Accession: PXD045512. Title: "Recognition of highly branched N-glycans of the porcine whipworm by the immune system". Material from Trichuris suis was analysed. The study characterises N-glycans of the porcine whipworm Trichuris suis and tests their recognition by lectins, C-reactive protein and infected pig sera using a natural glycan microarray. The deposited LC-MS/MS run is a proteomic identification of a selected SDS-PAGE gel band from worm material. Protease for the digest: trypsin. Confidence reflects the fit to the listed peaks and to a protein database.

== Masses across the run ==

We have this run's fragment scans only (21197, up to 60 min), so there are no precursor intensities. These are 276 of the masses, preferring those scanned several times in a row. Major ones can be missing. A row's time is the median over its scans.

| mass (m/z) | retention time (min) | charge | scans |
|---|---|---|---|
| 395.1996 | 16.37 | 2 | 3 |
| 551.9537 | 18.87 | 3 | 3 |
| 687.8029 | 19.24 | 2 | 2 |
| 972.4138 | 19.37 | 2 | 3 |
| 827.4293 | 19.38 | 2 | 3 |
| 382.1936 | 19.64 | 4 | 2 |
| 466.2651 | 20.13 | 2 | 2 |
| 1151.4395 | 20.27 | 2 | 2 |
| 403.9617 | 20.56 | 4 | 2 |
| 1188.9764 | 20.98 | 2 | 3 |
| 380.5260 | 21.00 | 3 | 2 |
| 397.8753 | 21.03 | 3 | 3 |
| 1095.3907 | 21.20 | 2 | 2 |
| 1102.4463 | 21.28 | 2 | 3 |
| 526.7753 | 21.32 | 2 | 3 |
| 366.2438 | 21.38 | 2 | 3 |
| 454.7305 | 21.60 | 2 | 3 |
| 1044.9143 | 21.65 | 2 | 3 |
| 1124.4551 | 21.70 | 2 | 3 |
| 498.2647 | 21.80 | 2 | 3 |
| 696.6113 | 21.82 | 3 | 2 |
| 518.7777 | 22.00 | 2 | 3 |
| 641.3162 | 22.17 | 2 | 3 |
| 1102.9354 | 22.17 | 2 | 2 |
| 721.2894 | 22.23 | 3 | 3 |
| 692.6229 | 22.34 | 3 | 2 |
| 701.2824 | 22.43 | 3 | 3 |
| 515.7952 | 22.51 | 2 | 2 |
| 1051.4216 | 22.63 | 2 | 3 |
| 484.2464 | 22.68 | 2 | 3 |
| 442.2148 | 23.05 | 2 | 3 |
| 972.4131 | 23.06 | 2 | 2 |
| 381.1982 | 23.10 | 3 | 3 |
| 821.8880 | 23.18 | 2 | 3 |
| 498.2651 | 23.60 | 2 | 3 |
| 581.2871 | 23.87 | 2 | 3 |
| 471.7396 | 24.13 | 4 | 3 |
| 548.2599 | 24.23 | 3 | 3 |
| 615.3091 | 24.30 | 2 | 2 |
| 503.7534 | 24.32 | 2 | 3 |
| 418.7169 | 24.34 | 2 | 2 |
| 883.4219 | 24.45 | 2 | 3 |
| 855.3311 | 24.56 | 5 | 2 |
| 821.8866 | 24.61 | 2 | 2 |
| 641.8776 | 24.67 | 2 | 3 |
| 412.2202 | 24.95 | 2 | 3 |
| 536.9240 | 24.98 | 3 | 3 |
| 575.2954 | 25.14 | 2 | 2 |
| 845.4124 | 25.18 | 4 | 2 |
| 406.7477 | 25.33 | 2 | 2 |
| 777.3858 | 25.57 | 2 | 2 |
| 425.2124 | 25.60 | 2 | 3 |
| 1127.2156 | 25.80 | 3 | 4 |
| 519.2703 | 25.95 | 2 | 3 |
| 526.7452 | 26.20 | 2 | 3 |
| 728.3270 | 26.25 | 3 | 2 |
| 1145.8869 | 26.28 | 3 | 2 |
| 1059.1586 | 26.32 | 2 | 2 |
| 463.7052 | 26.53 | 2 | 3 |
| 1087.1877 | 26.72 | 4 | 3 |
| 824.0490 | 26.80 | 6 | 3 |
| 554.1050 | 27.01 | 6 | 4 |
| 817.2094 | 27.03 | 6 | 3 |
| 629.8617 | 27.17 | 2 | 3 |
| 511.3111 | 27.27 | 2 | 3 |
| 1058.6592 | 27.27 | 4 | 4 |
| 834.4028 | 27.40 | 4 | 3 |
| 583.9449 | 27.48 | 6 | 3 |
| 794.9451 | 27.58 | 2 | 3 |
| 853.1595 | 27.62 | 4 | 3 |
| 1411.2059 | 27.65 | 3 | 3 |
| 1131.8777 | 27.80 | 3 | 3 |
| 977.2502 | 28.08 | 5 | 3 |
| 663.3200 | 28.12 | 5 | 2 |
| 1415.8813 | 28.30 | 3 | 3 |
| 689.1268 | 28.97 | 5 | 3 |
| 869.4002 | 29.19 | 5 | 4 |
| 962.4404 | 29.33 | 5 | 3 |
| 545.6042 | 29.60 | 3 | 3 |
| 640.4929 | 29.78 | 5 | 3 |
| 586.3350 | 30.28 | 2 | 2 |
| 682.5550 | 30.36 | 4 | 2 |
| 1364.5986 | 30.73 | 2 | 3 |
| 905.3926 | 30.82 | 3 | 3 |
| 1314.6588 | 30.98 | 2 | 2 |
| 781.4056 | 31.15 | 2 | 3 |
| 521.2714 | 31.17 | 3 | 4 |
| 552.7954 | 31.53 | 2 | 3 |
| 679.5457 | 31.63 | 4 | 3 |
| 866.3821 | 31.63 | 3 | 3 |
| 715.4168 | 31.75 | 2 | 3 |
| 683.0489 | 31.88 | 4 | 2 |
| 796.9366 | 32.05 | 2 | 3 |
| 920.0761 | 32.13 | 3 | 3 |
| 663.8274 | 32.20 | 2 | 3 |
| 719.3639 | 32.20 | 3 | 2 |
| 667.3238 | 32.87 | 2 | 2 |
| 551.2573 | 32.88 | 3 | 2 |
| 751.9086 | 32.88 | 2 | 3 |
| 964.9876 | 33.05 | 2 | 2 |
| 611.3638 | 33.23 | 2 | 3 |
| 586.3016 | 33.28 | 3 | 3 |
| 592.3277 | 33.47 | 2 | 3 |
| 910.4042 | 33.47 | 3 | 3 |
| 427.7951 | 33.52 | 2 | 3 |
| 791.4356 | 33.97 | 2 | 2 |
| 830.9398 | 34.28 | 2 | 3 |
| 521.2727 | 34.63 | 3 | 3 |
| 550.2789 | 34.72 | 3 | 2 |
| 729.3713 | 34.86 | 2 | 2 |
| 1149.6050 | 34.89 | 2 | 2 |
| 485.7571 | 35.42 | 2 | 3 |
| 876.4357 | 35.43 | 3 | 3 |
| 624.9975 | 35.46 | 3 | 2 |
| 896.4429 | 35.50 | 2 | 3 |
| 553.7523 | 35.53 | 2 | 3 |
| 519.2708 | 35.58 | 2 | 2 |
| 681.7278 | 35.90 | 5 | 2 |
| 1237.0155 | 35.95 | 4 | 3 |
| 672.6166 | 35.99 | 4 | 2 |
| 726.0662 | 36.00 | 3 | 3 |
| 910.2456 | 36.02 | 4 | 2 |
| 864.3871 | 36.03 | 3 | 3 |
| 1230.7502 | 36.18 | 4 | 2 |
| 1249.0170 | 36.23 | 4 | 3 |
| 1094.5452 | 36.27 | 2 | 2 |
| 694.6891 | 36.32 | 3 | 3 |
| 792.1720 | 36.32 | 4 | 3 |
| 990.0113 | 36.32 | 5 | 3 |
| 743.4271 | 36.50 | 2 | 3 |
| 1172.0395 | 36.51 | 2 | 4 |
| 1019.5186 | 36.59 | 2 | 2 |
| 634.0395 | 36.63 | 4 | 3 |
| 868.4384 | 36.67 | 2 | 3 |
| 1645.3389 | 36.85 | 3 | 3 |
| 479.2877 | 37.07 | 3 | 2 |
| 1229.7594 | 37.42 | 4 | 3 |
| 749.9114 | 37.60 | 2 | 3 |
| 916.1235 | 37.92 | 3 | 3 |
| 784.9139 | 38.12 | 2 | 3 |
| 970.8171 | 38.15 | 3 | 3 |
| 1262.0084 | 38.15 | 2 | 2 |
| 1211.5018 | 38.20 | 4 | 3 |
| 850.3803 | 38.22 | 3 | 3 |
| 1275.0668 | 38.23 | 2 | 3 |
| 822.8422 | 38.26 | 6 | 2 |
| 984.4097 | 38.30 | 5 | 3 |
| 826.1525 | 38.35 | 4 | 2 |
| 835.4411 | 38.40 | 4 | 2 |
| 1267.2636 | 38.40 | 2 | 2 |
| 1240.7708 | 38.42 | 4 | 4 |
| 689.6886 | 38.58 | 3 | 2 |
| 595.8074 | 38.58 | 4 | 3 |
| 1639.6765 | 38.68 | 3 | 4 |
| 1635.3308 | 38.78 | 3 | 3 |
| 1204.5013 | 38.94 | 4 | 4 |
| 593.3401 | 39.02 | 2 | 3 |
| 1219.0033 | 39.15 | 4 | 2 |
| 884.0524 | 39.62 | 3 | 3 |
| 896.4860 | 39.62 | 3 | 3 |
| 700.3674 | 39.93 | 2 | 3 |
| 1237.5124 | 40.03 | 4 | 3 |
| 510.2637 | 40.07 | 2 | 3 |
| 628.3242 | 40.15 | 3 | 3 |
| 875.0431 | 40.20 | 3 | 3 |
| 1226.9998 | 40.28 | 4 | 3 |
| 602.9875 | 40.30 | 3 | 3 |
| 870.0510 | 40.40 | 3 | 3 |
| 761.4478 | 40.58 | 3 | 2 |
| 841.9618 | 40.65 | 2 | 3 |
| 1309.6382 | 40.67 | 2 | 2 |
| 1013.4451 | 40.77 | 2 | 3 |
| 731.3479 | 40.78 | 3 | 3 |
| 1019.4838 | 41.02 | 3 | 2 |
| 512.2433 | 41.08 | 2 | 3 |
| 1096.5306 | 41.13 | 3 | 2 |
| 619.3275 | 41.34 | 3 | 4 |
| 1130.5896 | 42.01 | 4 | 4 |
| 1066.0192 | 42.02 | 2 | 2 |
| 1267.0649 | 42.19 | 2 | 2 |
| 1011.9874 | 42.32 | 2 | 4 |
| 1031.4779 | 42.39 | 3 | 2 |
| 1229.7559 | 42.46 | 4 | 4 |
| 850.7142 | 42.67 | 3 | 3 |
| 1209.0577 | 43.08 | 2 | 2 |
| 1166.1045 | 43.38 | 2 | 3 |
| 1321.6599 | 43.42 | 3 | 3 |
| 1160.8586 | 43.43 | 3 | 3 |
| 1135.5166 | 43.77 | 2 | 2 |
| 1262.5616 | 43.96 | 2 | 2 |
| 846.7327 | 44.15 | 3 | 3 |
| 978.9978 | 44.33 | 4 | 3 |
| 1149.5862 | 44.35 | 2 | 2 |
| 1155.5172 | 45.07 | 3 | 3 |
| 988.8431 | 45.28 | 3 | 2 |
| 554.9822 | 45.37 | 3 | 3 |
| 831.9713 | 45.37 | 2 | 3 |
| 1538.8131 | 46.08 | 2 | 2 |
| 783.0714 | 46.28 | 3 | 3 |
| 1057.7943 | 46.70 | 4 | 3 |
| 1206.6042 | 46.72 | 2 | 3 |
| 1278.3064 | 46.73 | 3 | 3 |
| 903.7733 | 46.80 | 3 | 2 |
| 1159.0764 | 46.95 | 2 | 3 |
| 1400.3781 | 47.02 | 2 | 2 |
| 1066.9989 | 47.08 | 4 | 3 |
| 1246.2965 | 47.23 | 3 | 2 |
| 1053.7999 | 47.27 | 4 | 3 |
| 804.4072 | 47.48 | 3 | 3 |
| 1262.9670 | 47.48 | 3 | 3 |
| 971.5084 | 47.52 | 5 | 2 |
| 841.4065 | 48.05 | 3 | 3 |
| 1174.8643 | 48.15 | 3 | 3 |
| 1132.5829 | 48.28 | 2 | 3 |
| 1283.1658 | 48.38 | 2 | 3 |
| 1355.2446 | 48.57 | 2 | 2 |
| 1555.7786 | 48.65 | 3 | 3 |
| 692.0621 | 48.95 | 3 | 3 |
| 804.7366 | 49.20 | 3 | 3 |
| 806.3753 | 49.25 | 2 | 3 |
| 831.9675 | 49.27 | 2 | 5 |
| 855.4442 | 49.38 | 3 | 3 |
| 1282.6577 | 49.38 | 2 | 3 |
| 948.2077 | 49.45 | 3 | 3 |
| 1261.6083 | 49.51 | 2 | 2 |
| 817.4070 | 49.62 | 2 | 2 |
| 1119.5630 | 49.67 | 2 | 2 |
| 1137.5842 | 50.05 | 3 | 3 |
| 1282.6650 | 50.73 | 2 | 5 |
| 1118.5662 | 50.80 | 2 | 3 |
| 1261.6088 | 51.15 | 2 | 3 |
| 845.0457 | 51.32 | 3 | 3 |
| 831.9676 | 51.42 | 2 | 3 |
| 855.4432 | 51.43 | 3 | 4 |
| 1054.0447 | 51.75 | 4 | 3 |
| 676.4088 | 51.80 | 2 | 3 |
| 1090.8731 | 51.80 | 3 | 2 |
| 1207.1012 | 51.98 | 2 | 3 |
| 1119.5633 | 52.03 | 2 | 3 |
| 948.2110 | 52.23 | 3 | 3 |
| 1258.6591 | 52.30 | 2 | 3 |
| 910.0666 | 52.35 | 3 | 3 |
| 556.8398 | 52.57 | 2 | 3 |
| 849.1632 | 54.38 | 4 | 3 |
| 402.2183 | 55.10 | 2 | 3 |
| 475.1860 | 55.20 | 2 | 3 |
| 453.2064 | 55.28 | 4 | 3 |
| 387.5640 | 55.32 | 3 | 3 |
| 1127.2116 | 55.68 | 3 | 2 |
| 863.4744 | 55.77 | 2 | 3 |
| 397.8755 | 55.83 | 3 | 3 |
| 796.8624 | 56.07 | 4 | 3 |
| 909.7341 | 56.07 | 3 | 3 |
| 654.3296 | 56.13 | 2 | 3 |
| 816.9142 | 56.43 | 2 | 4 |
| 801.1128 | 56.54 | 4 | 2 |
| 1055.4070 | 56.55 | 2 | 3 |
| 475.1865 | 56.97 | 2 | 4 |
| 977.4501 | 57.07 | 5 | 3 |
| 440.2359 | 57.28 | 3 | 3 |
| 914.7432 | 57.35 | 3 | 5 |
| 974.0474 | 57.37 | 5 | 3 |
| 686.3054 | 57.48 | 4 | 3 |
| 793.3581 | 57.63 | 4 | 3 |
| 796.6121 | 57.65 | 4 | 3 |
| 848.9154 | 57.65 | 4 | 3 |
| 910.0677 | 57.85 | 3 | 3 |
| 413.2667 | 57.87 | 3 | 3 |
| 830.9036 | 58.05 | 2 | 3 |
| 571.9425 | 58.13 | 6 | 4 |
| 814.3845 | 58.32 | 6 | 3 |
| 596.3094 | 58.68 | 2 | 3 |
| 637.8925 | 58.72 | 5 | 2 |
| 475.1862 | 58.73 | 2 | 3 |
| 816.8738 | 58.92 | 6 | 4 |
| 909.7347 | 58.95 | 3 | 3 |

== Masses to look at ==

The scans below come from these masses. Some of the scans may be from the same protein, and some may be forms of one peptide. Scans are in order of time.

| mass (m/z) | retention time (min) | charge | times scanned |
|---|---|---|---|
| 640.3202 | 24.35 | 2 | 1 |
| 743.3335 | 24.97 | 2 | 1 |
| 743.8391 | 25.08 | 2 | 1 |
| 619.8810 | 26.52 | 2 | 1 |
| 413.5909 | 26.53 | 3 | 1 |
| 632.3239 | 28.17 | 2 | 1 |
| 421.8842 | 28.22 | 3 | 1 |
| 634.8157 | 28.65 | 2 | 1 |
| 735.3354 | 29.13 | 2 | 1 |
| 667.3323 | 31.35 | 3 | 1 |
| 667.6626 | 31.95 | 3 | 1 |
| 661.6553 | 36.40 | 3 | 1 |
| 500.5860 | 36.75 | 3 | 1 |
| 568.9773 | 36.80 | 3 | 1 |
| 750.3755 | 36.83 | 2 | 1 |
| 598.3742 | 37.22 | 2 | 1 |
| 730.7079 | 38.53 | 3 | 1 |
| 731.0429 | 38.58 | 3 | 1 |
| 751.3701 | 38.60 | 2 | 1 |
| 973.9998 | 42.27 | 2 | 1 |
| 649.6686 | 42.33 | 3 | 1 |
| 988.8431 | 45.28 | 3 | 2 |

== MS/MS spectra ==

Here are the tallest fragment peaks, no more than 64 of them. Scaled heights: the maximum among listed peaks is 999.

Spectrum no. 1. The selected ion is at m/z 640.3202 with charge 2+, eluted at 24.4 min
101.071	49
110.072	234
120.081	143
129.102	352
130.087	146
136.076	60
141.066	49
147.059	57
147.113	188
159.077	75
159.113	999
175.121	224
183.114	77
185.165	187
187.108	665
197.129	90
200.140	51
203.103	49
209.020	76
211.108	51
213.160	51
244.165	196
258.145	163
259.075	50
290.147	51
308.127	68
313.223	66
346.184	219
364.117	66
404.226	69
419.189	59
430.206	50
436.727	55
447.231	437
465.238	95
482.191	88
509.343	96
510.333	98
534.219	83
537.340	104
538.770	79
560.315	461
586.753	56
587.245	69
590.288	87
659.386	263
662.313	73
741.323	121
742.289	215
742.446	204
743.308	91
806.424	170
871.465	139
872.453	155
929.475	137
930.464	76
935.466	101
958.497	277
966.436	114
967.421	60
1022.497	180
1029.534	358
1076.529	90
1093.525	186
Fragment annotation:
  159.11 a2+
  187.11 b2+
  560.32 y5+
  447.23 y4+
  1029.53 y10-CH4SO+
  958.50 y9-CH4SO+
  659.39 y6+
  175.12 y1+
  346.18 y3+
  185.17 int(VL-CO)
  1093.53 y10+
  1022.50 y9+
  806.42 y7+
  258.15 b3+
  871.47 y8-CH4SO+
  935.47 y8+
  159.08 int(AS)
  364.12 int(SEM[Oxidation])
  213.16 int(VL)
  430.21 y4-NH3+
  141.07 int(AS-H2O)
Plausible peptides:
1. SVASEM[Oxidation]VLTGNR (confident)
From: Probable enoyl-CoA hydratase, mitochondrial (M513_03598, A0A085MEA0)

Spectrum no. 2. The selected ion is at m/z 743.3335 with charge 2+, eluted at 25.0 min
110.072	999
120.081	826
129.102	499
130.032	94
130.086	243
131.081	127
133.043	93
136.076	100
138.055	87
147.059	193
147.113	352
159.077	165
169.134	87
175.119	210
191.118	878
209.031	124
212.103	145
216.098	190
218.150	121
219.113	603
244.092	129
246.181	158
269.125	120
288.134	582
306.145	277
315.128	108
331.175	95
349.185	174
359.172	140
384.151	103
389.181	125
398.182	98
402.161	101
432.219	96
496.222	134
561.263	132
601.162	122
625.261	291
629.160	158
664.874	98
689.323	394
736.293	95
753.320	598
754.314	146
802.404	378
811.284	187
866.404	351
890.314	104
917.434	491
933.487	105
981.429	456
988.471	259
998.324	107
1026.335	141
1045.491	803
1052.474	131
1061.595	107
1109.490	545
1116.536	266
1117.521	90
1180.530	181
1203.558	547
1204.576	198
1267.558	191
Fragment annotation:
  191.12 a2+
  120.08 immonium F
  1045.49 y10-CH4SO+
  219.11 b2+
  753.32 y6+
  288.13 b3-H2O+
  1203.56 y12-CH4SO+
  1109.49 y10+
  917.43 y8-CH4SO+
  981.43 y8+
  689.32 y6-CH4SO+
  802.40 y7-CH4SO+
  866.40 y7+
  625.26 y5+
  306.15 b3+
  1116.54 y11-CH4SO+
  988.47 y9-CH4SO+
  175.12 y1+
  1267.56 y12+
  216.10 int(SAG)
  1180.53 y11+
  349.19 y3+
  159.08 int(SA)
  359.17 b4-H2O+
  496.22 y4+
  561.26 y5-CH4SO+
  1052.47 y9+
  244.09 int(GAD)
  131.08 int(SA-CO)
  315.13 int(AGAD)
  432.22 y4-CH4SO+
  736.29 y6-NH3+
  331.18 y3-H2O+
Plausible peptides:
1. AFSAGADIQEM[Oxidation]SSR (confident)
From: Probable enoyl-CoA hydratase, mitochondrial (M513_03598, A0A085MEA0)

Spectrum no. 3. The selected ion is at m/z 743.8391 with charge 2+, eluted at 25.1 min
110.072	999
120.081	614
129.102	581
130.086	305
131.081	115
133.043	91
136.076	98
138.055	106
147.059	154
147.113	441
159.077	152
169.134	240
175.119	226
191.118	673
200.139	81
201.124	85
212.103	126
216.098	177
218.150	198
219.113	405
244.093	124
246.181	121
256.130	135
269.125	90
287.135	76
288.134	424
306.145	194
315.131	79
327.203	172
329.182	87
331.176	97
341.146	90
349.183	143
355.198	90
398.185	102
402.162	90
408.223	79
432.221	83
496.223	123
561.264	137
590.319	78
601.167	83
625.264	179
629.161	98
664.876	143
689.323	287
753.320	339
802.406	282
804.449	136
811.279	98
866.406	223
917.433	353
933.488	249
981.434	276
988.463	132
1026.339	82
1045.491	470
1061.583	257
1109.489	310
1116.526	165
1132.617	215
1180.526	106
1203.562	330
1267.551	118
Fragment annotation:
  191.12 a2+
  120.08 immonium F
  1045.49 y10-CH4SO+
  288.13 b3-H2O+
  219.11 b2+
  917.43 y8-CH4SO+
  753.32 y6+
  1203.56 y12-CH4SO+
  1109.49 y10+
  689.32 y6-CH4SO+
  802.41 y7-CH4SO+
  981.43 y8+
  175.12 y1+
  866.41 y7+
  306.15 b3+
  625.26 y5+
  216.10 int(SAG)
  1116.53 y11-CH4SO+
  349.18 y3+
  561.26 y5-CH4SO+
  244.09 int(GAD)
  496.22 y4+
  1267.55 y12+
  1180.53 y11+
  331.18 y3-H2O+
  432.22 y4-CH4SO+
  315.13 int(AGAD)
  287.14 int(SAGA)
Plausible peptides:
1. AFSAGADIQEM[Oxidation]SSR picked at isotope +1 (confident)
From: Probable enoyl-CoA hydratase, mitochondrial (M513_03598, A0A085MEA0)

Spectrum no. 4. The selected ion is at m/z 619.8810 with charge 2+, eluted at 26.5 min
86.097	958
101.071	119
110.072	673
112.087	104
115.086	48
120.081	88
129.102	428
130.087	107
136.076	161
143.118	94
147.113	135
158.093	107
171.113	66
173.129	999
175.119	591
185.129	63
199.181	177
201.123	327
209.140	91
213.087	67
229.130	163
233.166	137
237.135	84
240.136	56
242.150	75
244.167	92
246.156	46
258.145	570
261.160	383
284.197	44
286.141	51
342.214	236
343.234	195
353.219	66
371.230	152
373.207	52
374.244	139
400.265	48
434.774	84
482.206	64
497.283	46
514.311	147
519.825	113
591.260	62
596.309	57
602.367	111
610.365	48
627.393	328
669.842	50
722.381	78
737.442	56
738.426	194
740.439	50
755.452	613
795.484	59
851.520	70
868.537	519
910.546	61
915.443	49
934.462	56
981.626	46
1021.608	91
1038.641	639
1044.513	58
Fragment annotation:
  173.13 a2+
  86.10 immonium L/I
  1038.64 y9+
  755.45 y6+
  258.15 b3+
  868.54 y7+
  129.10 y1-H2O+
  627.39 y5+
  201.12 b2+
  343.23 a4+
  738.43 y6-NH3+
  371.23 b4+
  514.31 y4+
  147.11 y1+
  101.07 immonium Q
  519.83 y9++
  130.09 y1-NH3+
  112.09 immonium R-NH3
  143.12 int(GL-CO)
  244.17 y2+
  1021.61 y9-NH3+
  434.77 y7++
  242.15 int(IQ)
  353.22 b4-H2O+
  171.11 int(GL)
  240.14 b3-H2O+
  400.27 y3+
  610.37 y5-NH3+
  981.63 y8+
  497.28 y4-NH3+
  284.20 int(GLI)
Plausible peptides:
1. TVGLIQLNRPK (confident)
From: Probable enoyl-CoA hydratase, mitochondrial (M513_03598, A0A085MEA0)

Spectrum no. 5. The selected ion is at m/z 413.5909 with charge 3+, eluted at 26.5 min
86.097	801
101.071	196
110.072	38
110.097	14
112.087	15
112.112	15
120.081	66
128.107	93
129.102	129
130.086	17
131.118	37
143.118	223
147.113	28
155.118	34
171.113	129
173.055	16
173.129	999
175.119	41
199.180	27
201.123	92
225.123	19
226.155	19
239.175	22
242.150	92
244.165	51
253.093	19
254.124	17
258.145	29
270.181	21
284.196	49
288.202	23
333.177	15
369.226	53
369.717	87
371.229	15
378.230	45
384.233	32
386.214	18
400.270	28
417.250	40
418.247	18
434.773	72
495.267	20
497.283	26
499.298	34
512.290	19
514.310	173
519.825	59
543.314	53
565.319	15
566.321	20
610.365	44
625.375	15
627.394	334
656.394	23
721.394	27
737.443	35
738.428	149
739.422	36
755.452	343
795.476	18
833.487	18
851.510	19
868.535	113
The same neutral mass as scan 4, at another charge and at about the same time. Shared peaks include that scan's y2+, y3+, y4+, y5+, y6+, y7+, y7++ and y9++.
Fragment annotation:
  173.13 a2+
  86.10 immonium L/I
  755.45 y6+
  627.39 y5+
  143.12 int(GL-CO)
  101.07 immonium Q
  514.31 y4+
  738.43 y6-NH3+
  171.11 int(GL)
  129.10 y1-H2O+
  868.54 y7+
  242.15 int(IQ)
  201.12 b2+
  369.72 y6-NH3++
  434.77 y7++
  519.83 y9++
  244.17 y2+
  284.20 int(GLI)
  378.23 y6++
  610.37 y5-NH3+
  384.23 int(LNR)
  258.15 b3+
  147.11 y1+
  400.27 y3+
  497.28 y4-NH3+
  270.18 int(VGL)
  226.16 y2-H2O+
  851.51 y7-NH3+
  512.29 int(QLNR)
  130.09 y1-NH3+
  371.23 b4+
  112.09 immonium R-NH3
Plausible peptides:
1. TVGLIQLNRPK (confident)
From: Probable enoyl-CoA hydratase, mitochondrial (M513_03598, A0A085MEA0)

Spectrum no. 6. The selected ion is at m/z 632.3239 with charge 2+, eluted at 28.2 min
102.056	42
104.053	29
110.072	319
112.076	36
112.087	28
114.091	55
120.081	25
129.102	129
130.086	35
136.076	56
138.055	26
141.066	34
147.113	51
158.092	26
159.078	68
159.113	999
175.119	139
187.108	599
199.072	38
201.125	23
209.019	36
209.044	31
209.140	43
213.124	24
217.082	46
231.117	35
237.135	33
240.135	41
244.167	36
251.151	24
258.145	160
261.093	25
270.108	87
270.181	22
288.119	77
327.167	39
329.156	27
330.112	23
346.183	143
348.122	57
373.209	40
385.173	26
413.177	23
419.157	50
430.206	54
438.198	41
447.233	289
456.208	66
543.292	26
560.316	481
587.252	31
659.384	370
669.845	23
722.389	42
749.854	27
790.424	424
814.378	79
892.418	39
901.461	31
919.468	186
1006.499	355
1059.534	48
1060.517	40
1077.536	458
Compared with scan 1, this peptide measures about 15.99 Da lighter. Shared peaks include scan 1's b2+, b3+, y1+, y3+, y4+, y5+ and y6+. Shifted by that mass: scan 1's y7+ to 790.42, y8+ to 919.47, y9+ to 1006.50, y10+ to 1077.54.
Fragment annotation:
  159.11 a2+
  187.11 b2+
  560.32 y5+
  1077.54 y10+
  790.42 y7+
  659.38 y6+
  1006.50 y9+
  447.23 y4+
  919.47 y8+
  258.15 b3+
  346.18 y3+
  175.12 y1+
  270.11 int(ASE-H2O)
  288.12 int(ASE)
  159.08 int(AS)
  456.21 b5-H2O+
  348.12 int(SEM)
  430.21 y4-NH3+
  419.16 int(ASEM)
  1059.53 y10-H2O+
  217.08 int(SE)
  102.06 immonium E
  240.14 b3-H2O+
  1060.52 y10-NH3+
  327.17 b4-H2O+
  199.07 int(SE-H2O)
  231.12 int(MV)
  141.07 int(AS-H2O)
  587.25 b6-H2O+
  901.46 y8-H2O+
  104.05 immonium M
  112.09 immonium R-NH3
  329.16 y3-NH3+
  158.09 y1-NH3+
  543.29 y5-NH3+
  261.09 int(EM)
  330.11 int(SEM-H2O)
Plausible peptides:
1. SVASEMVLTGNR (confident)
From: Probable enoyl-CoA hydratase, mitochondrial (M513_03598, A0A085MEA0)

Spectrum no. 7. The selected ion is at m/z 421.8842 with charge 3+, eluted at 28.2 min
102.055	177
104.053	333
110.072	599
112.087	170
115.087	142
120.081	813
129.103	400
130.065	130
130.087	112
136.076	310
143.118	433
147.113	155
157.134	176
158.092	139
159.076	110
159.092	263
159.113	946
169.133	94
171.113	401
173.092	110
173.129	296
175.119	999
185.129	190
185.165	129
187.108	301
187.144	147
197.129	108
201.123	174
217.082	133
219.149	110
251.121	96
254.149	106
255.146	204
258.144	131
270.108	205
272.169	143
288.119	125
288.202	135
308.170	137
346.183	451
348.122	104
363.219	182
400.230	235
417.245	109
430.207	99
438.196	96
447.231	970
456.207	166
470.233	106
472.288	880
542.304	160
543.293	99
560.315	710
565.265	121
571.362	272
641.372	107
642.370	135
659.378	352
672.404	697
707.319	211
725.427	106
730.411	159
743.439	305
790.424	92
The same neutral mass as scan 6, in a different charge state and at about the same time. Recurring here: scan 6's b2+, b3+, y1+, y3+, y4+, y5+, y6+ and y7+.
Fragment annotation:
  175.12 y1+
  447.23 y4+
  159.11 a2+
  560.32 y5+
  346.18 y3+
  659.38 y6+
  104.05 immonium M
  187.11 b2+
  270.11 int(ASE-H2O)
  102.06 immonium E
  112.09 immonium R-NH3
  456.21 b5-H2O+
  542.30 y5-H2O+
  158.09 y1-NH3+
  258.14 b3+
  288.12 int(ASE)
  641.37 y6-H2O+
  348.12 int(SEM)
  430.21 y4-NH3+
  543.29 y5-NH3+
  790.42 y7+
Plausible peptides:
1. SVASEMVLTGNR (confident)
From: Probable enoyl-CoA hydratase, mitochondrial (M513_03598, A0A085MEA0)

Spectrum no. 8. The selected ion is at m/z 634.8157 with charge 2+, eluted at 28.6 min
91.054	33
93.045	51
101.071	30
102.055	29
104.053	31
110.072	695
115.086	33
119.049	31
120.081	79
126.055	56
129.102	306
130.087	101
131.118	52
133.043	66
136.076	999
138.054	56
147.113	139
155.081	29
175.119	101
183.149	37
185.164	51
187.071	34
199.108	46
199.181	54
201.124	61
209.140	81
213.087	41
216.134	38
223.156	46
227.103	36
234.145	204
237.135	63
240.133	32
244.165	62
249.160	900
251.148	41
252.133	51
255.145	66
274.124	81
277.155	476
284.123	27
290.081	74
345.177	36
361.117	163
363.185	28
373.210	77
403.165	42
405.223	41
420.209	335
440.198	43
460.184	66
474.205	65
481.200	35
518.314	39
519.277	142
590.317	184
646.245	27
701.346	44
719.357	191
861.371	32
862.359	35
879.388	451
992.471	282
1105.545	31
Fragment annotation:
  136.08 immonium Y
  249.16 a2+
  277.16 b2+
  879.39 y8+
  420.21 y4+
  129.10 y1-H2O+
  992.47 y9+
  234.15 y2+
  719.36 y7+
  590.32 y6+
  361.12 int(C[Carbamidomethyl]EA)
  519.28 y5+
  147.11 y1+
  130.09 y1-NH3+
  274.12 int(IC[Carbamidomethyl])
  290.08 int(C[Carbamidomethyl]E)
  133.04 immonium C(cam)
  460.18 int(C[Carbamidomethyl]EAV)
  474.21 int(IC[Carbamidomethyl]EA)
  701.35 y7-H2O+
  440.20 y8++
  403.17 int(IC[Carbamidomethyl]E)
  216.13 y2-H2O+
  345.18 y3-H2O+
  862.36 y8-NH3+
  187.07 int(GE)
  861.37 y8-H2O+
  102.06 immonium E
  363.19 y3+
Plausible peptides:
1. YLIC[Carbamidomethyl]EAVGESK (confident)
From: Probable enoyl-CoA hydratase, mitochondrial (M513_03598, A0A085MEA0)

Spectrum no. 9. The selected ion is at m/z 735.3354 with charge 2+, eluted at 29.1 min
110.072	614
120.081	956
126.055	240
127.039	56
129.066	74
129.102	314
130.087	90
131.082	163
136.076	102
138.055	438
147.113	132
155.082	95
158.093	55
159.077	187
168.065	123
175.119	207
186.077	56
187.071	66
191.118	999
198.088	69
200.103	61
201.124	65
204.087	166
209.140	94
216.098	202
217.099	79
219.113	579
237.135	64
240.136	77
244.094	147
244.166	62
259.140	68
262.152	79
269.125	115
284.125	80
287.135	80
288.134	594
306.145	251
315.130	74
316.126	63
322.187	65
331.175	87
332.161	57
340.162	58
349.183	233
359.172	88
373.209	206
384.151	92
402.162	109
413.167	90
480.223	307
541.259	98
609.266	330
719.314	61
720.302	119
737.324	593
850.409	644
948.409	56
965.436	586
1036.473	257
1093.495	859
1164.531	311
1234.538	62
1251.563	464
Against scan 2, the neutral mass is about 16.00 Da lighter. The peaks in common include that scan's b2+, b3+, y1+ and y3+. Moved by the same mass: that scan's y4+ to 480.22, y5+ to 609.27, y6+ to 737.32, y7+ to 850.41, y8+ to 965.44.
Fragment annotation:
  191.12 a2+
  120.08 immonium F
  1093.50 y10+
  850.41 y7+
  288.13 b3-H2O+
  737.32 y6+
  965.44 y8+
  219.11 b2+
  1251.56 y12+
  609.27 y5+
  1164.53 y11+
  480.22 y4+
  1036.47 y9+
  306.15 b3+
  349.18 y3+
  175.12 y1+
  216.10 int(SAG)
  159.08 int(SA)
  131.08 int(SA-CO)
  244.09 int(GAD)
  720.30 y6-NH3+
  359.17 b4-H2O+
  331.18 y3-H2O+
  287.14 int(SAGA)
  262.15 y2+
  315.13 int(AGAD)
  129.07 int(AG)
  198.09 int(SAG-H2O)
  187.07 int(AD)
  1234.54 y12-NH3+
  200.10 int(AGA)
  719.31 y6-H2O+
  332.16 y3-NH3+
  948.41 y8-NH3+
  158.09 y1-NH3+
Plausible peptides:
1. AFSAGADIQEMSSR (confident)
From: Probable enoyl-CoA hydratase, mitochondrial (M513_03598, A0A085MEA0)

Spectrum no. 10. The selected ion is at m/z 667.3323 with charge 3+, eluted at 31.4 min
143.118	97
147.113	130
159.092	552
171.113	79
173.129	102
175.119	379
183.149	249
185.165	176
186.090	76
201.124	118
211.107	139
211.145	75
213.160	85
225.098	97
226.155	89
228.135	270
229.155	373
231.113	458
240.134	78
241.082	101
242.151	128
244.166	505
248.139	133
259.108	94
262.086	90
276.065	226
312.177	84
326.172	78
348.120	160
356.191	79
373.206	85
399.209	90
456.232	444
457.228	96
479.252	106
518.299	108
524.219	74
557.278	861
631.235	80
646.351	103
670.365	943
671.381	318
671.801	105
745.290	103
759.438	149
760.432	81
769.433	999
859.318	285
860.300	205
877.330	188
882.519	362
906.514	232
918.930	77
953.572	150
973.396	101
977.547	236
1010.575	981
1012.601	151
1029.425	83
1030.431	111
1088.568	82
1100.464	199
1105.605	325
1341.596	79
Fragment annotation:
  769.43 y7+
  1010.58 y10+
  670.37 y6+
  557.28 y5+
  456.23 y4+
  175.12 y1+
  882.52 y8+
  859.32 b7-H2O+
  228.14 int(NI)
  860.30 b7-NH3+
  1100.46 b10-H2O+
  877.33 b7+
  185.17 int(IV-CO)
  248.14 a2+
  242.15 int(IGA)
  973.40 b8-NH3+
  143.12 int(IG-CO)
  225.10 int(SH)
  259.11 b2-NH3+
  399.21 y3+
  213.16 int(IV)
  312.18 y2+
  1029.43 b9-H2O+
  631.24 b5-H2O+
  171.11 int(IG)
  356.19 int(NIGA)
Plausible peptides:
1. QFEEDNNIGAIVITGSHR (confident)
From: Probable enoyl-CoA hydratase, mitochondrial (M513_03598, A0A085MEA0)

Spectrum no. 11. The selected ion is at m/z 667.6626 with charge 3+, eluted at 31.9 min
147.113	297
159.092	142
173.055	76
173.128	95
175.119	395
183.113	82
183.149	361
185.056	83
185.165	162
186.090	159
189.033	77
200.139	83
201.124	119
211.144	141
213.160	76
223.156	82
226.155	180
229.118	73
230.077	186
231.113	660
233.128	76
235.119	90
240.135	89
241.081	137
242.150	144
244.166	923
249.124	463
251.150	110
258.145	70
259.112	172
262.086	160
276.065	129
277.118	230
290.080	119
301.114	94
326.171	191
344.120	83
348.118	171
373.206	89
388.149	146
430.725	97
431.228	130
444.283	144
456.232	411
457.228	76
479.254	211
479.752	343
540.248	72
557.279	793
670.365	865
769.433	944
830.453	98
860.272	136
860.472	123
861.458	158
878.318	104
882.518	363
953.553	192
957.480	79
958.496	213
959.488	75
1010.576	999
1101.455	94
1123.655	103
Relative to scan 10, the neutral mass is about 0.99 Da heavier. The peaks in common include scan 10's y1+, y4+, y5+, y6+, y7+, y8+ and y10+. Moved by the same mass: that scan's b7+ to 878.32.
Fragment annotation:
  1010.58 y10+
  769.43 y7+
  670.37 y6+
  557.28 y5+
  249.12 a2+
  456.23 y4+
  175.12 y1+
  882.52 y8+
  277.12 b2+
  953.55 y9+
  230.08 int(DN)
  185.17 int(IV-CO)
  388.15 b3-H2O+
  242.15 int(IGA)
  878.32 b7+
  1123.66 y11+
  1101.46 b10-H2O+
  344.12 int(DNN)
  213.16 int(IV)
  540.25 y5-NH3+
Plausible peptides:
1. Q[Deamidated]FEEDNNIGAIVITGSHR (probable)
From: Probable enoyl-CoA hydratase, mitochondrial (M513_03598, A0A085MEA0)

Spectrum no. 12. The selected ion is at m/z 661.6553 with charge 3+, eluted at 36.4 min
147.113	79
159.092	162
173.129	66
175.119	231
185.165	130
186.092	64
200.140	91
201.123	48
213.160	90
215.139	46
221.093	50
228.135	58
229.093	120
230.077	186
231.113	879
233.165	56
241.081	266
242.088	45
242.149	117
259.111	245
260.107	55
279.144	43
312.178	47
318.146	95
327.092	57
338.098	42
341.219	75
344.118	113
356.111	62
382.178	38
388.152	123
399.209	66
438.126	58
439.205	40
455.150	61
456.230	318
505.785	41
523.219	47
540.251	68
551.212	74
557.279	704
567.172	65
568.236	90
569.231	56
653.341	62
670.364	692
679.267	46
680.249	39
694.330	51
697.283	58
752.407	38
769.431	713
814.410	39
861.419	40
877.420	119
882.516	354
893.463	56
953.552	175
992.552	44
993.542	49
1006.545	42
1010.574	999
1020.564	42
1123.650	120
Compared with scan 10, the neutral mass is about 17.03 Da lighter. The peaks in common include scan 10's y2+, y3+, y4+, y5+, y6+, y7+, y8+ and y10+.
Fragment annotation:
  1010.57 y10+
  231.11 a2+
  769.43 y7+
  557.28 y5+
  670.36 y6+
  882.52 y8+
  456.23 y4+
  259.11 b2+
  175.12 y1+
  230.08 int(DN)
  953.55 y9+
  185.17 int(IV-CO)
  388.15 b3+
  229.09 int(NN)
  1123.65 y11+
  242.15 int(IGA)
  344.12 int(DNN)
  200.14 int(NI-CO)
  213.16 int(IV)
  341.22 int(GAIV)
  540.25 y5-NH3+
  399.21 y3+
  653.34 y6-NH3+
  228.14 int(NI)
  993.54 y10-NH3+
  312.18 y2+
  215.14 int(IT)
  279.14 y5++
  505.79 y10++
  439.21 y4-NH3+
  752.41 y7-NH3+
Plausible peptides:
1. [Gln->pyro-Glu]-QFEEDNNIGAIVITGSHR (confident)
From: Probable enoyl-CoA hydratase, mitochondrial (M513_03598, A0A085MEA0)

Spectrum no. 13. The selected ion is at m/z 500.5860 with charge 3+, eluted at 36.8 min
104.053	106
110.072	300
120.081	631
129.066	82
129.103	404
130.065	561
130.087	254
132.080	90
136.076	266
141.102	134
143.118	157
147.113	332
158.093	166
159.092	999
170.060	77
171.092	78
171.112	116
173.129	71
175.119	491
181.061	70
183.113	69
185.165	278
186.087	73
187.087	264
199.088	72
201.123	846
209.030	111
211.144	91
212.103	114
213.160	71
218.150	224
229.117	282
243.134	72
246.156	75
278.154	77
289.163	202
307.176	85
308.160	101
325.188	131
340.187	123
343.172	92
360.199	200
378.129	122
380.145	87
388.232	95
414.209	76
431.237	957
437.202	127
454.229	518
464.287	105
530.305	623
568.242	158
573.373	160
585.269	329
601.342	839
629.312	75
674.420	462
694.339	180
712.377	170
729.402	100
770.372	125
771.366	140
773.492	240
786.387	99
Fragment annotation:
  159.09 immonium W
  431.24 y4+
  601.34 y6+
  530.31 y5+
  454.23 b4+
  175.12 y1+
  585.27 b5+
  360.20 y3+
  712.38 y7-NH3+
  158.09 y1-NH3+
  568.24 b5-NH3+
  143.12 int(AV-CO)
  325.19 b3+
  437.20 b4-NH3+
  340.19 int(PLE)
  171.11 int(AV)
  212.10 b2+
  104.05 immonium M
  308.16 b3-NH3+
  729.40 y7+
  343.17 y3-NH3+
  211.14 int(PL)
  307.18 b3-H2O+
  414.21 y4-NH3+
  246.16 y2+
  186.09 int(AN)
  243.13 int(LE)
Plausible peptides:
1. NPLEMWQAVANAR (confident)
From: Probable enoyl-CoA hydratase, mitochondrial (M513_03598, A0A085MEA0)

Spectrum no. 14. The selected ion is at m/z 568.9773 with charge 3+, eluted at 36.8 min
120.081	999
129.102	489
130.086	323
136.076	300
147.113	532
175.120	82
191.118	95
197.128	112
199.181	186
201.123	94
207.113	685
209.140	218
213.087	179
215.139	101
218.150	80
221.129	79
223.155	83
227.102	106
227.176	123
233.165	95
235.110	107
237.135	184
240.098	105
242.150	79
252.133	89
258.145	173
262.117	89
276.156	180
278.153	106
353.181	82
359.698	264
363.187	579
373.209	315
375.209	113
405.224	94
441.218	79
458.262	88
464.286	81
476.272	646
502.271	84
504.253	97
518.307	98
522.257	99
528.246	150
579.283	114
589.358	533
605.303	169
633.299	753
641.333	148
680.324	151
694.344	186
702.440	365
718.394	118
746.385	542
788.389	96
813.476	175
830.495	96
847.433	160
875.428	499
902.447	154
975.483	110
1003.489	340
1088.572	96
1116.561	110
Fragment annotation:
  120.08 immonium F
  633.30 b5+
  476.27 y4+
  363.19 y3+
  746.39 b6+
  589.36 y5+
  147.11 y1+
  875.43 b7+
  129.10 y1-H2O+
  702.44 y6+
  1003.49 b8+
  130.09 y1-NH3+
  199.18 int(LI-CO)
  276.16 y2+
  813.48 y7-NH3+
  258.15 y2-H2O+
  605.30 a5+
  847.43 a7+
  227.18 int(LI)
  718.39 a6+
  375.21 b3+
  975.48 a8+
  1116.56 b9+
  504.25 b4+
  830.50 y7+
  1088.57 a9+
  191.12 a2+
  201.12 int(LS)
  458.26 y4-H2O+
  242.15 int(QL)
Plausible peptides:
1. AFREELEQLILSEK (confident)
From: Class II aldolase/adducin N-terminal domain-containing protein (M513_06355, A0A085NPT9)
Probably mixed in: SFNFLSYMK (2+), giving b2+ 235.11, y2+ 278.15, y3+ 441.22, y4+ 528.25, y5+ 641.33, y7+ 902.45

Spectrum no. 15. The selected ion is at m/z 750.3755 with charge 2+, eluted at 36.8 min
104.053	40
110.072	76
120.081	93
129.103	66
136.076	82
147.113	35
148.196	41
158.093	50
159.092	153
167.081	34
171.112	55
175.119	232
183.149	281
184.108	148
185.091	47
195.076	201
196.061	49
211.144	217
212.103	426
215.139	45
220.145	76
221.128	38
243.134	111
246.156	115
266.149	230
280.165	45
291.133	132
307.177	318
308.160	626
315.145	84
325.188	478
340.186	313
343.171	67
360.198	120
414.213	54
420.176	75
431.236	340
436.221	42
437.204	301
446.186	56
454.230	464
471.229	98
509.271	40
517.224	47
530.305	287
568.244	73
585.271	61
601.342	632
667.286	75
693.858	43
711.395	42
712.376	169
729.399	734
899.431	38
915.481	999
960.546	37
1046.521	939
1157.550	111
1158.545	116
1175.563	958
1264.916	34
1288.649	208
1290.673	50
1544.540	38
The same neutral mass as scan 13, at another charge and at about the same time. The peaks in common include that scan's b5+, y1+, y2+, y3+, y4+, y5+, y6+ and y7+.
Fragment annotation:
  915.48 y8+
  1175.56 y10+
  1046.52 y9+
  729.40 y7+
  601.34 y6+
  308.16 b3-NH3+
  325.19 b3+
  454.23 b4+
  212.10 b2+
  431.24 y4+
  307.18 b3-H2O+
  340.19 int(PLE)
  437.20 b4-NH3+
  530.31 y5+
  183.15 int(PL-CO)
  175.12 y1+
  211.14 int(PL)
  1288.65 y11+
  195.08 b2-NH3+
  712.38 y7-NH3+
  159.09 immonium W
  184.11 a2+
  360.20 y3+
  1158.55 y10-NH3+
  246.16 y2+
  1157.55 y10-H2O+
  243.13 int(LE)
  471.23 int(PLEM)
  315.15 int(WQ)
  568.24 b5-NH3+
  343.17 y3-NH3+
  585.27 b5+
  446.19 int(MWQ)
  171.11 int(AV)
  414.21 y4-NH3+
  158.09 y1-NH3+
  517.22 int(MWQA)
  215.14 int(LE-CO)
  436.22 b4-H2O+
  104.05 immonium M
Plausible peptides:
1. NPLEMWQAVANAR (confident)
From: Probable enoyl-CoA hydratase, mitochondrial (M513_03598, A0A085MEA0)

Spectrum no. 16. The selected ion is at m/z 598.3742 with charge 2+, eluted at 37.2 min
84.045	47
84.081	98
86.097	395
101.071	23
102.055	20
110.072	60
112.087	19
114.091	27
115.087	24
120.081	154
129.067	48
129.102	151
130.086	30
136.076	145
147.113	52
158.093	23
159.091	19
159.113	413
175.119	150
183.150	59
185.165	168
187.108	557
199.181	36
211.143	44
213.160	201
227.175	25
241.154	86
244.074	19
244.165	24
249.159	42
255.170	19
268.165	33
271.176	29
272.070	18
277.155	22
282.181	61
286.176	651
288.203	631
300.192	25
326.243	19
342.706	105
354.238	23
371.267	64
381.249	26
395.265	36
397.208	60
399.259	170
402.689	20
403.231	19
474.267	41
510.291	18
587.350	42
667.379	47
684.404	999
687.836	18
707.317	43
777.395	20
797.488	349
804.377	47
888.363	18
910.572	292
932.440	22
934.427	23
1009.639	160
Fragment annotation:
  684.40 y6+
  286.18 b3+
  288.20 y2+
  187.11 b2+
  159.11 a2+
  86.10 immonium L/I
  797.49 y7+
  910.57 y8+
  213.16 int(VI)
  399.26 b4+
  185.17 int(VI-CO)
  1009.64 y9+
  175.12 y1+
  342.71 y6++
  371.27 a4+
  282.18 int(PIA)
  397.21 int(PIAD)
  183.15 int(LP-CO)
  667.38 y6-NH3+
  211.14 int(LP)
  587.35 y5+
  474.27 y4+
  395.27 int(LPIA)
  199.18 int(IL-CO)
  268.17 b3-H2O+
  271.18 y2-NH3+
  381.25 b4-H2O+
  227.18 int(IL)
  158.09 y1-NH3+
  112.09 immonium R-NH3
  326.24 int(VIL)
  403.23 y3+
  510.29 int(PIADL)
Plausible peptides:
1. SVVILPIADLR (confident)
From: Class II aldolase/adducin N-terminal domain-containing protein (M513_06355, A0A085NPT9)

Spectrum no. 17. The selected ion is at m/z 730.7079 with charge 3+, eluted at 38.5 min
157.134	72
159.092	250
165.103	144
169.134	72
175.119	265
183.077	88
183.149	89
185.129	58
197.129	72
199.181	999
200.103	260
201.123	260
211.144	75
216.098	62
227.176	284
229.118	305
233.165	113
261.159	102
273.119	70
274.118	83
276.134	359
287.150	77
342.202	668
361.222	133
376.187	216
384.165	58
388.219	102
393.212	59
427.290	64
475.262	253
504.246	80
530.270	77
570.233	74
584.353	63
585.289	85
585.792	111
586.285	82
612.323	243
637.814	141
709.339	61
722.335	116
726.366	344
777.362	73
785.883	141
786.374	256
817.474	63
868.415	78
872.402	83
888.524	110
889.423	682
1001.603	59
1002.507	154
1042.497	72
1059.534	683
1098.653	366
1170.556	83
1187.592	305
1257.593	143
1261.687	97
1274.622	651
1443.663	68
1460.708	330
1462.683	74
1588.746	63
Fragment annotation:
  199.18 a2+
  1059.53 y9+
  889.42 y7+
  342.20 b3+
  1274.62 y11+
  276.13 int(FQ)
  726.37 y6+
  1460.71 y12+
  229.12 int(ID)
  1187.59 y10+
  227.18 b2+
  175.12 y1+
  201.12 int(ID-CO)
  786.37 y13-NH3++
  475.26 y4+
  159.09 immonium W
  612.32 y5+
  376.19 int(DLF)
  1002.51 y8+
  1257.59 y11-NH3+
  637.81 y11++
  785.88 y13-H2O++
  361.22 y3+
  722.34 y12-NH3++
  233.17 int(LF-CO)
  585.79 y10-NH3++
  261.16 int(LF)
  585.29 y10-H2O++
  1170.56 y10-NH3+
  274.12 int(WS)
  872.40 y7-NH3+
  504.25 int(DLFQ)
  868.42 y14++
  530.27 y9++
  1042.50 y9-NH3+
  273.12 int(SQG)
  1443.66 y12-NH3+
  584.35 b5-H2O+
  1588.75 y13+
  216.10 int(SQ)
  709.34 y6-NH3+
Plausible peptides:
1. LIDLFQWSQGIYNHNSVR (confident)
From: Class II aldolase/adducin N-terminal domain-containing protein (M513_06355, A0A085NPT9)

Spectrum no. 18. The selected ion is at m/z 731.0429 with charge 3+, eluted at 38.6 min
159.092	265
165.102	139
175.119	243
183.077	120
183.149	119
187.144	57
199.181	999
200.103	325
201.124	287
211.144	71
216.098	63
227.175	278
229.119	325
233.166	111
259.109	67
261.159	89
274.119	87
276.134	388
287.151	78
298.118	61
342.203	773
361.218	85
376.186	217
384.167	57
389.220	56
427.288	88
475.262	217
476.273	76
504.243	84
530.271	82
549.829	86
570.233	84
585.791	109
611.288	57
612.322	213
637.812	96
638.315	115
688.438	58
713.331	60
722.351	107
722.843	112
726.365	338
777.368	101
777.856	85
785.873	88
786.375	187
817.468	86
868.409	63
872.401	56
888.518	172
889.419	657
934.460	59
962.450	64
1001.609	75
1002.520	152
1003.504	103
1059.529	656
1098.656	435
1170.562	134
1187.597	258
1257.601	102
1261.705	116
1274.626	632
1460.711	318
Fragment annotation:
  199.18 a2+
  342.20 b3+
  889.42 y7+
  1059.53 y9+
  1274.63 y11+
  276.13 int(FQ)
  726.37 y6+
  229.12 int(ID)
  1460.71 y12+
  201.12 int(ID-CO)
  227.18 b2+
  159.09 immonium W
  1187.60 y10+
  175.12 y1+
  376.19 int(DLF)
  475.26 y4+
  612.32 y5+
  786.38 y13-NH3++
  1002.52 y8+
  1170.56 y10-NH3+
  638.32 y11++ isotope
  233.17 int(LF-CO)
  585.79 y10-NH3++
  722.35 y12-NH3++
  1257.60 y11-NH3+
  637.81 y11++
  261.16 int(LF)
  785.87 y13-H2O++
  274.12 int(WS)
  361.22 y3+
  504.24 int(DLFQ)
  530.27 y9++
  216.10 int(SQ)
  868.41 y14++
  872.40 y7-NH3+
  389.22 int(LFQ)
Plausible peptides:
1. LIDLFQWSQGIYNHNSVR picked at isotope +1 (confident)
From: Class II aldolase/adducin N-terminal domain-containing protein (M513_06355, A0A085NPT9)

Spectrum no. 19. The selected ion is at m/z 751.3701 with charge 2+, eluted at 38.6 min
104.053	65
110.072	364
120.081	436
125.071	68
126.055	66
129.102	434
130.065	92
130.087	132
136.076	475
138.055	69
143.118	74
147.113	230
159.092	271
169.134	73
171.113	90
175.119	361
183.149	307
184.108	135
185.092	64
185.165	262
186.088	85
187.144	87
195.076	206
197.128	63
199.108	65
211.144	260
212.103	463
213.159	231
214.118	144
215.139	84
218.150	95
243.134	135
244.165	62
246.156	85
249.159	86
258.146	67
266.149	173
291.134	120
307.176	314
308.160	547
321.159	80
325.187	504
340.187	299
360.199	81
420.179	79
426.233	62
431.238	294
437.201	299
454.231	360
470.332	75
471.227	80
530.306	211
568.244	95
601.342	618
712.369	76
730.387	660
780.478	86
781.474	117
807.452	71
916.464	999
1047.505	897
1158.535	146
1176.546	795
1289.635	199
Fragment annotation:
  916.46 y8+
  1047.51 y9+
  1176.55 y10+
  730.39 y7+
  601.34 y6+
  308.16 b3-NH3+
  325.19 b3+
  212.10 b2+
  175.12 y1+
  454.23 b4+
  307.18 b3-H2O+
  183.15 int(PL-CO)
  340.19 int(PLE)
  437.20 b4-NH3+
  431.24 y4+
  159.09 immonium W
  211.14 int(PL)
  530.31 y5+
  195.08 b2-NH3+
  1289.64 y11+
  1158.54 y10-H2O+
  243.13 int(LE)
  184.11 a2+
  568.24 b5-NH3+
  171.11 int(AV)
  186.09 int(AN)
  246.16 y2+
  215.14 int(LE-CO)
  360.20 y3+
  471.23 int(PLEM)
  143.12 int(AV-CO)
  104.05 immonium M
  426.23 a4+
Plausible peptides:
1. NPLEMWQ[Deamidated]AVANAR picked at isotope +1 (probable)
From: Probable enoyl-CoA hydratase, mitochondrial (M513_03598, A0A085MEA0)

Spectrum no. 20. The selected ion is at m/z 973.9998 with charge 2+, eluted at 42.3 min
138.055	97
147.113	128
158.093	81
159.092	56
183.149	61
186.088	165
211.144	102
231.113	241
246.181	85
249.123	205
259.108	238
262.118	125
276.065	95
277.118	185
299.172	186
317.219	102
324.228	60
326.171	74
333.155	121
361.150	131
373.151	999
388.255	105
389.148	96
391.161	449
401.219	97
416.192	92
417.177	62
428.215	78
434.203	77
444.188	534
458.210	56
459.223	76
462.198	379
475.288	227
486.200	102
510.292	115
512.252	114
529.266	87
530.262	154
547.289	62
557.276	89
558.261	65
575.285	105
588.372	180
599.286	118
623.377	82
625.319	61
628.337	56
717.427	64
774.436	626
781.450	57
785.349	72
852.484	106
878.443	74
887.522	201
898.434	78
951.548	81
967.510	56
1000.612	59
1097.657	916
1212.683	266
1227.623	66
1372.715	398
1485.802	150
Fragment annotation:
  373.15 b3-H2O+
  1097.66 y11+
  774.44 y8+
  444.19 b4-H2O+
  391.16 b3+
  1372.72 y13+
  462.20 b4+
  1212.68 y12+
  259.11 b2-H2O+
  475.29 y5+
  249.12 a2+
  887.52 y9+
  299.17 int(NAL)
  277.12 b2+
  588.37 y6+
  186.09 int(NA)
  1485.80 y14+
  147.11 y1+
  262.12 int(FN)
  333.16 int(FNA)
  510.29 int(PLIGE)
  388.26 y4+
  575.29 b5+
  211.14 int(PL)
  317.22 y3+
  486.20 int(LC[Carbamidomethyl]DP)
  389.15 int(LC[Carbamidomethyl]D)
  276.07 int(C[Carbamidomethyl]D)
  557.28 b5-H2O+
  246.18 y2+
  623.38 int(PLIGEL)
  158.09 int(NA-CO)
  434.20 a4+
  326.17 int(DPL)
  558.26 b5-NH3+
  547.29 a5+
  183.15 int(PL-CO)
  324.23 int(PLI)
  1000.61 y10+
Plausible peptides:
1. EFNALC[Carbamidomethyl]DPLIGELSAAVK (confident)
From: Probable enoyl-CoA hydratase, mitochondrial (M513_03598, A0A085MEA0)

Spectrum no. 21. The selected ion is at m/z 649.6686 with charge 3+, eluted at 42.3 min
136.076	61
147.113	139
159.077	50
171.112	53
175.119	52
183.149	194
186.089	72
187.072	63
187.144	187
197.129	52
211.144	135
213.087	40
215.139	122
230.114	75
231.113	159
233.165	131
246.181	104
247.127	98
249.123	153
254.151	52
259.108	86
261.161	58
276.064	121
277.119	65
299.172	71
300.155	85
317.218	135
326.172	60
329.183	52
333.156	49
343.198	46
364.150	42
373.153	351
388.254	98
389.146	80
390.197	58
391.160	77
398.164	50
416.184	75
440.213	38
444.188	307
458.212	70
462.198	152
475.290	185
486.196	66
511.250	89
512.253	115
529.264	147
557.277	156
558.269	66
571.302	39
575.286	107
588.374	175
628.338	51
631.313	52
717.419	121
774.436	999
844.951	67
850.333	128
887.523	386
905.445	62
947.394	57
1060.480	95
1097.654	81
Same neutral mass as scan 20, at another charge and at about the same time. The peaks in common include that scan's y2+, y3+, y4+, y5+, y6+, y8+, y9+ and y11+.
Fragment annotation:
  774.44 y8+
  887.52 y9+
  373.15 b3-H2O+
  444.19 b4-H2O+
  183.15 int(PL-CO)
  475.29 y5+
  588.37 y6+
  557.28 b5-H2O+
  249.12 a2+
  462.20 b4+
  147.11 y1+
  211.14 int(PL)
  317.22 y3+
  850.33 b7+
  717.42 y7+
  276.06 int(C[Carbamidomethyl]D)
  575.29 b5+
  246.18 y2+
  388.25 y4+
  1060.48 b9+
  259.11 b2-H2O+
  300.16 int(IGE)
  1097.65 y11+
  389.15 int(LC[Carbamidomethyl]D)
  391.16 b3+
  230.11 int(SAA)
  186.09 int(NA)
  299.17 int(NAL)
  277.12 b2+
  187.07 int(GE)
  326.17 int(DPL)
  947.39 b8+
  171.11 int(IG)
  329.18 int(SAAV)
  159.08 int(SA)
  333.16 int(FNA)
  343.20 int(LSAA)
  213.09 int(DP)
Plausible peptides:
1. EFNALC[Carbamidomethyl]DPLIGELSAAVK (confident)
From: Probable enoyl-CoA hydratase, mitochondrial (M513_03598, A0A085MEA0)

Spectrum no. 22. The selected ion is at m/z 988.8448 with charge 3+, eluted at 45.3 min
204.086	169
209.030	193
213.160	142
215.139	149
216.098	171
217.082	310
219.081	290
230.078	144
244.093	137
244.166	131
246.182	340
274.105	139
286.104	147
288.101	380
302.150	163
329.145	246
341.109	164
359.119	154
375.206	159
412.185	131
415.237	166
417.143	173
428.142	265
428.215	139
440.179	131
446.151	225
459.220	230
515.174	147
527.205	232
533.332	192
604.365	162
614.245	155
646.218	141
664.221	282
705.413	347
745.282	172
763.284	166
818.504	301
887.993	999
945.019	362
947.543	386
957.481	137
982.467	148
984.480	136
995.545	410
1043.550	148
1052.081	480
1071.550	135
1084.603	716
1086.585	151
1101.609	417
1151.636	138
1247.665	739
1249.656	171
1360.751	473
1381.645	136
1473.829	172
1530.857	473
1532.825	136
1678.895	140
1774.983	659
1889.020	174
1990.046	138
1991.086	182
Fragment annotation:
  887.99 y16++
  1247.67 y11+
  1084.60 y10+
  1774.98 y16+
  1052.08 y19++
  1360.75 y12+
  1530.86 y14+
  1101.61 y20++
  995.55 y18++
  947.54 y9+
  288.10 b3-H2O+
  945.02 y17++
  705.41 y7+
  246.18 y2+
  217.08 int(SE)
  818.50 y8+
  219.08 b2+
  664.22 b7+
  329.15 int(GGDV)
  533.33 y5+
  1889.02 y17+
  417.14 b4-H2O+
  1473.83 y13+
  745.28 b8-H2O+
  216.10 int(TN)
  415.24 int(PFGL)
  763.28 b8+
  302.15 int(PFG)
  604.37 y6+
  359.12 int(EGGD)
  215.14 y4-NH3++
  1043.55 y19-NH3++
  230.08 int(GGD)
  213.16 int(VL)
  646.22 b7-H2O+
  274.11 int(SEG)
  1990.05 y18+
  244.09 int(EGG)
Plausible peptides:
1. MSSEGGDVVLTNPFGLLYHEITASSLVK (probable)
From: Class II aldolase/adducin N-terminal domain-containing protein (M513_06355, A0A085NPT9)

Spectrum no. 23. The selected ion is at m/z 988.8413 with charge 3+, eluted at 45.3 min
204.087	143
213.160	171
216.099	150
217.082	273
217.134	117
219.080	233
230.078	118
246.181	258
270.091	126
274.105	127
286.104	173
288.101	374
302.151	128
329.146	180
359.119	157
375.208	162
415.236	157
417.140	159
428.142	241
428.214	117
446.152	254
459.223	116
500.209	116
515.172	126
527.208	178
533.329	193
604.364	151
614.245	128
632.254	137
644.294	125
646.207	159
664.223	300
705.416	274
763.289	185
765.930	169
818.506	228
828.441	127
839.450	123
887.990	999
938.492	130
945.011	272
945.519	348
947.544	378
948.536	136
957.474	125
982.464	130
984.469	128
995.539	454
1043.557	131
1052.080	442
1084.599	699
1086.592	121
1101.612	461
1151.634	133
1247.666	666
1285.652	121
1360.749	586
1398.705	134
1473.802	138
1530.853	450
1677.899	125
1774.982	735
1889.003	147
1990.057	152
Same precursor as scan 22 and at about the same time. Shared peaks include scan 22's y16+, y16++, y17+, y17++, y18+, y18++, y19++ and y20++.
Fragment annotation:
  887.99 y16++
  1774.98 y16+
  1084.60 y10+
  1247.67 y11+
  1360.75 y12+
  1101.61 y20++
  995.54 y18++
  1530.85 y14+
  1052.08 y19++
  947.54 y9+
  288.10 b3-H2O+
  945.52 y17++ isotope
  664.22 b7+
  705.42 y7+
  217.08 int(SE)
  945.01 y17++
  246.18 y2+
  219.08 b2+
  818.51 y8+
  533.33 y5+
  763.29 b8+
  329.15 int(GGDV)
  213.16 int(VL)
  765.93 y14++
  417.14 b4-H2O+
  646.21 b7-H2O+
  415.24 int(PFGL)
  359.12 int(EGGD)
  1990.06 y18+
  604.36 y6+
  216.10 int(TN)
  1889.00 y17+
  1043.56 y19-NH3++
  302.15 int(PFG)
  274.11 int(SEG)
  1677.90 y15+
  839.45 y15++
  230.08 int(GGD)
Plausible peptides:
1. MSSEGGDVVLTNPFGLLYHEITASSLVK (confident)
From: Class II aldolase/adducin N-terminal domain-containing protein (M513_06355, A0A085NPT9)

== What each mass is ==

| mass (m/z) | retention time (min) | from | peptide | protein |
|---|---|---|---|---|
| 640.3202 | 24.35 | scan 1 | SVASEM[Oxidation]VLTGNR | Probable enoyl-CoA hydratase, mitochondrial (A0A085MEA0) |
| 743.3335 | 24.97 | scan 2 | AFSAGADIQEM[Oxidation]SSR | Probable enoyl-CoA hydratase, mitochondrial (A0A085MEA0) |
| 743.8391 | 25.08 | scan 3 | AFSAGADIQEM[Oxidation]SSR picked at isotope +1 | Probable enoyl-CoA hydratase, mitochondrial (A0A085MEA0) |
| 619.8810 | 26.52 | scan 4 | TVGLIQLNRPK | Probable enoyl-CoA hydratase, mitochondrial (A0A085MEA0) |
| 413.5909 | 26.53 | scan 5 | TVGLIQLNRPK | Probable enoyl-CoA hydratase, mitochondrial (A0A085MEA0) |
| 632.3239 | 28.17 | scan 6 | SVASEMVLTGNR | Probable enoyl-CoA hydratase, mitochondrial (A0A085MEA0) |
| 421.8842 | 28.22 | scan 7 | SVASEMVLTGNR | Probable enoyl-CoA hydratase, mitochondrial (A0A085MEA0) |
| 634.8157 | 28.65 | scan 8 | YLIC[Carbamidomethyl]EAVGESK | Probable enoyl-CoA hydratase, mitochondrial (A0A085MEA0) |
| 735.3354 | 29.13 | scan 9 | AFSAGADIQEMSSR | Probable enoyl-CoA hydratase, mitochondrial (A0A085MEA0) |
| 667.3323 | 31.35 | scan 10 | QFEEDNNIGAIVITGSHR | Probable enoyl-CoA hydratase, mitochondrial (A0A085MEA0) |
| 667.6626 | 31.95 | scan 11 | Q[Deamidated]FEEDNNIGAIVITGSHR | Probable enoyl-CoA hydratase, mitochondrial (A0A085MEA0) |
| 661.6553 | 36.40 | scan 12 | [Gln->pyro-Glu]-QFEEDNNIGAIVITGSHR | Probable enoyl-CoA hydratase, mitochondrial (A0A085MEA0) |
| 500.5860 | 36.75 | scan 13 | NPLEMWQAVANAR | Probable enoyl-CoA hydratase, mitochondrial (A0A085MEA0) |
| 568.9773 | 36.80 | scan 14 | AFREELEQLILSEK | Class II aldolase/adducin N-terminal domain-containing protein (A0A085NPT9) |
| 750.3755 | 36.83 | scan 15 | NPLEMWQAVANAR | Probable enoyl-CoA hydratase, mitochondrial (A0A085MEA0) |
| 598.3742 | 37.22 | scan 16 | SVVILPIADLR | Class II aldolase/adducin N-terminal domain-containing protein (A0A085NPT9) |
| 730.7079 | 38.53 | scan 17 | LIDLFQWSQGIYNHNSVR | Class II aldolase/adducin N-terminal domain-containing protein (A0A085NPT9) |
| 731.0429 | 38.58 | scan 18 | LIDLFQWSQGIYNHNSVR picked at isotope +1 | Class II aldolase/adducin N-terminal domain-containing protein (A0A085NPT9) |
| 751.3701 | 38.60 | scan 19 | NPLEMWQ[Deamidated]AVANAR picked at isotope +1 | Probable enoyl-CoA hydratase, mitochondrial (A0A085MEA0) |
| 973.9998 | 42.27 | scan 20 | EFNALC[Carbamidomethyl]DPLIGELSAAVK | Probable enoyl-CoA hydratase, mitochondrial (A0A085MEA0) |
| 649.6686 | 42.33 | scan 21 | EFNALC[Carbamidomethyl]DPLIGELSAAVK | Probable enoyl-CoA hydratase, mitochondrial (A0A085MEA0) |
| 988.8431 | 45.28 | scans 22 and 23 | MSSEGGDVVLTNPFGLLYHEITASSLVK | Class II aldolase/adducin N-terminal domain-containing protein (A0A085NPT9) |

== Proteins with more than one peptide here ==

- Scans 1, 2, 3, 4, 5, 6, 7, 8, 9, 10, 11, 12, 13, 15, 19, 20 and 21: 7 peptides of Probable enoyl-CoA hydratase, mitochondrial (M513_03598, A0A085MEA0). These scans cover residues 23-94, 103-115 and 174-185 of its 278 residues.
- Scans 14, 16, 17, 18, 22 and 23: 4 peptides of Class II aldolase/adducin N-terminal domain-containing protein (M513_06355, A0A085NPT9). These scans cover residues 63-76, 111-121 and 145-190 of its 720 residues.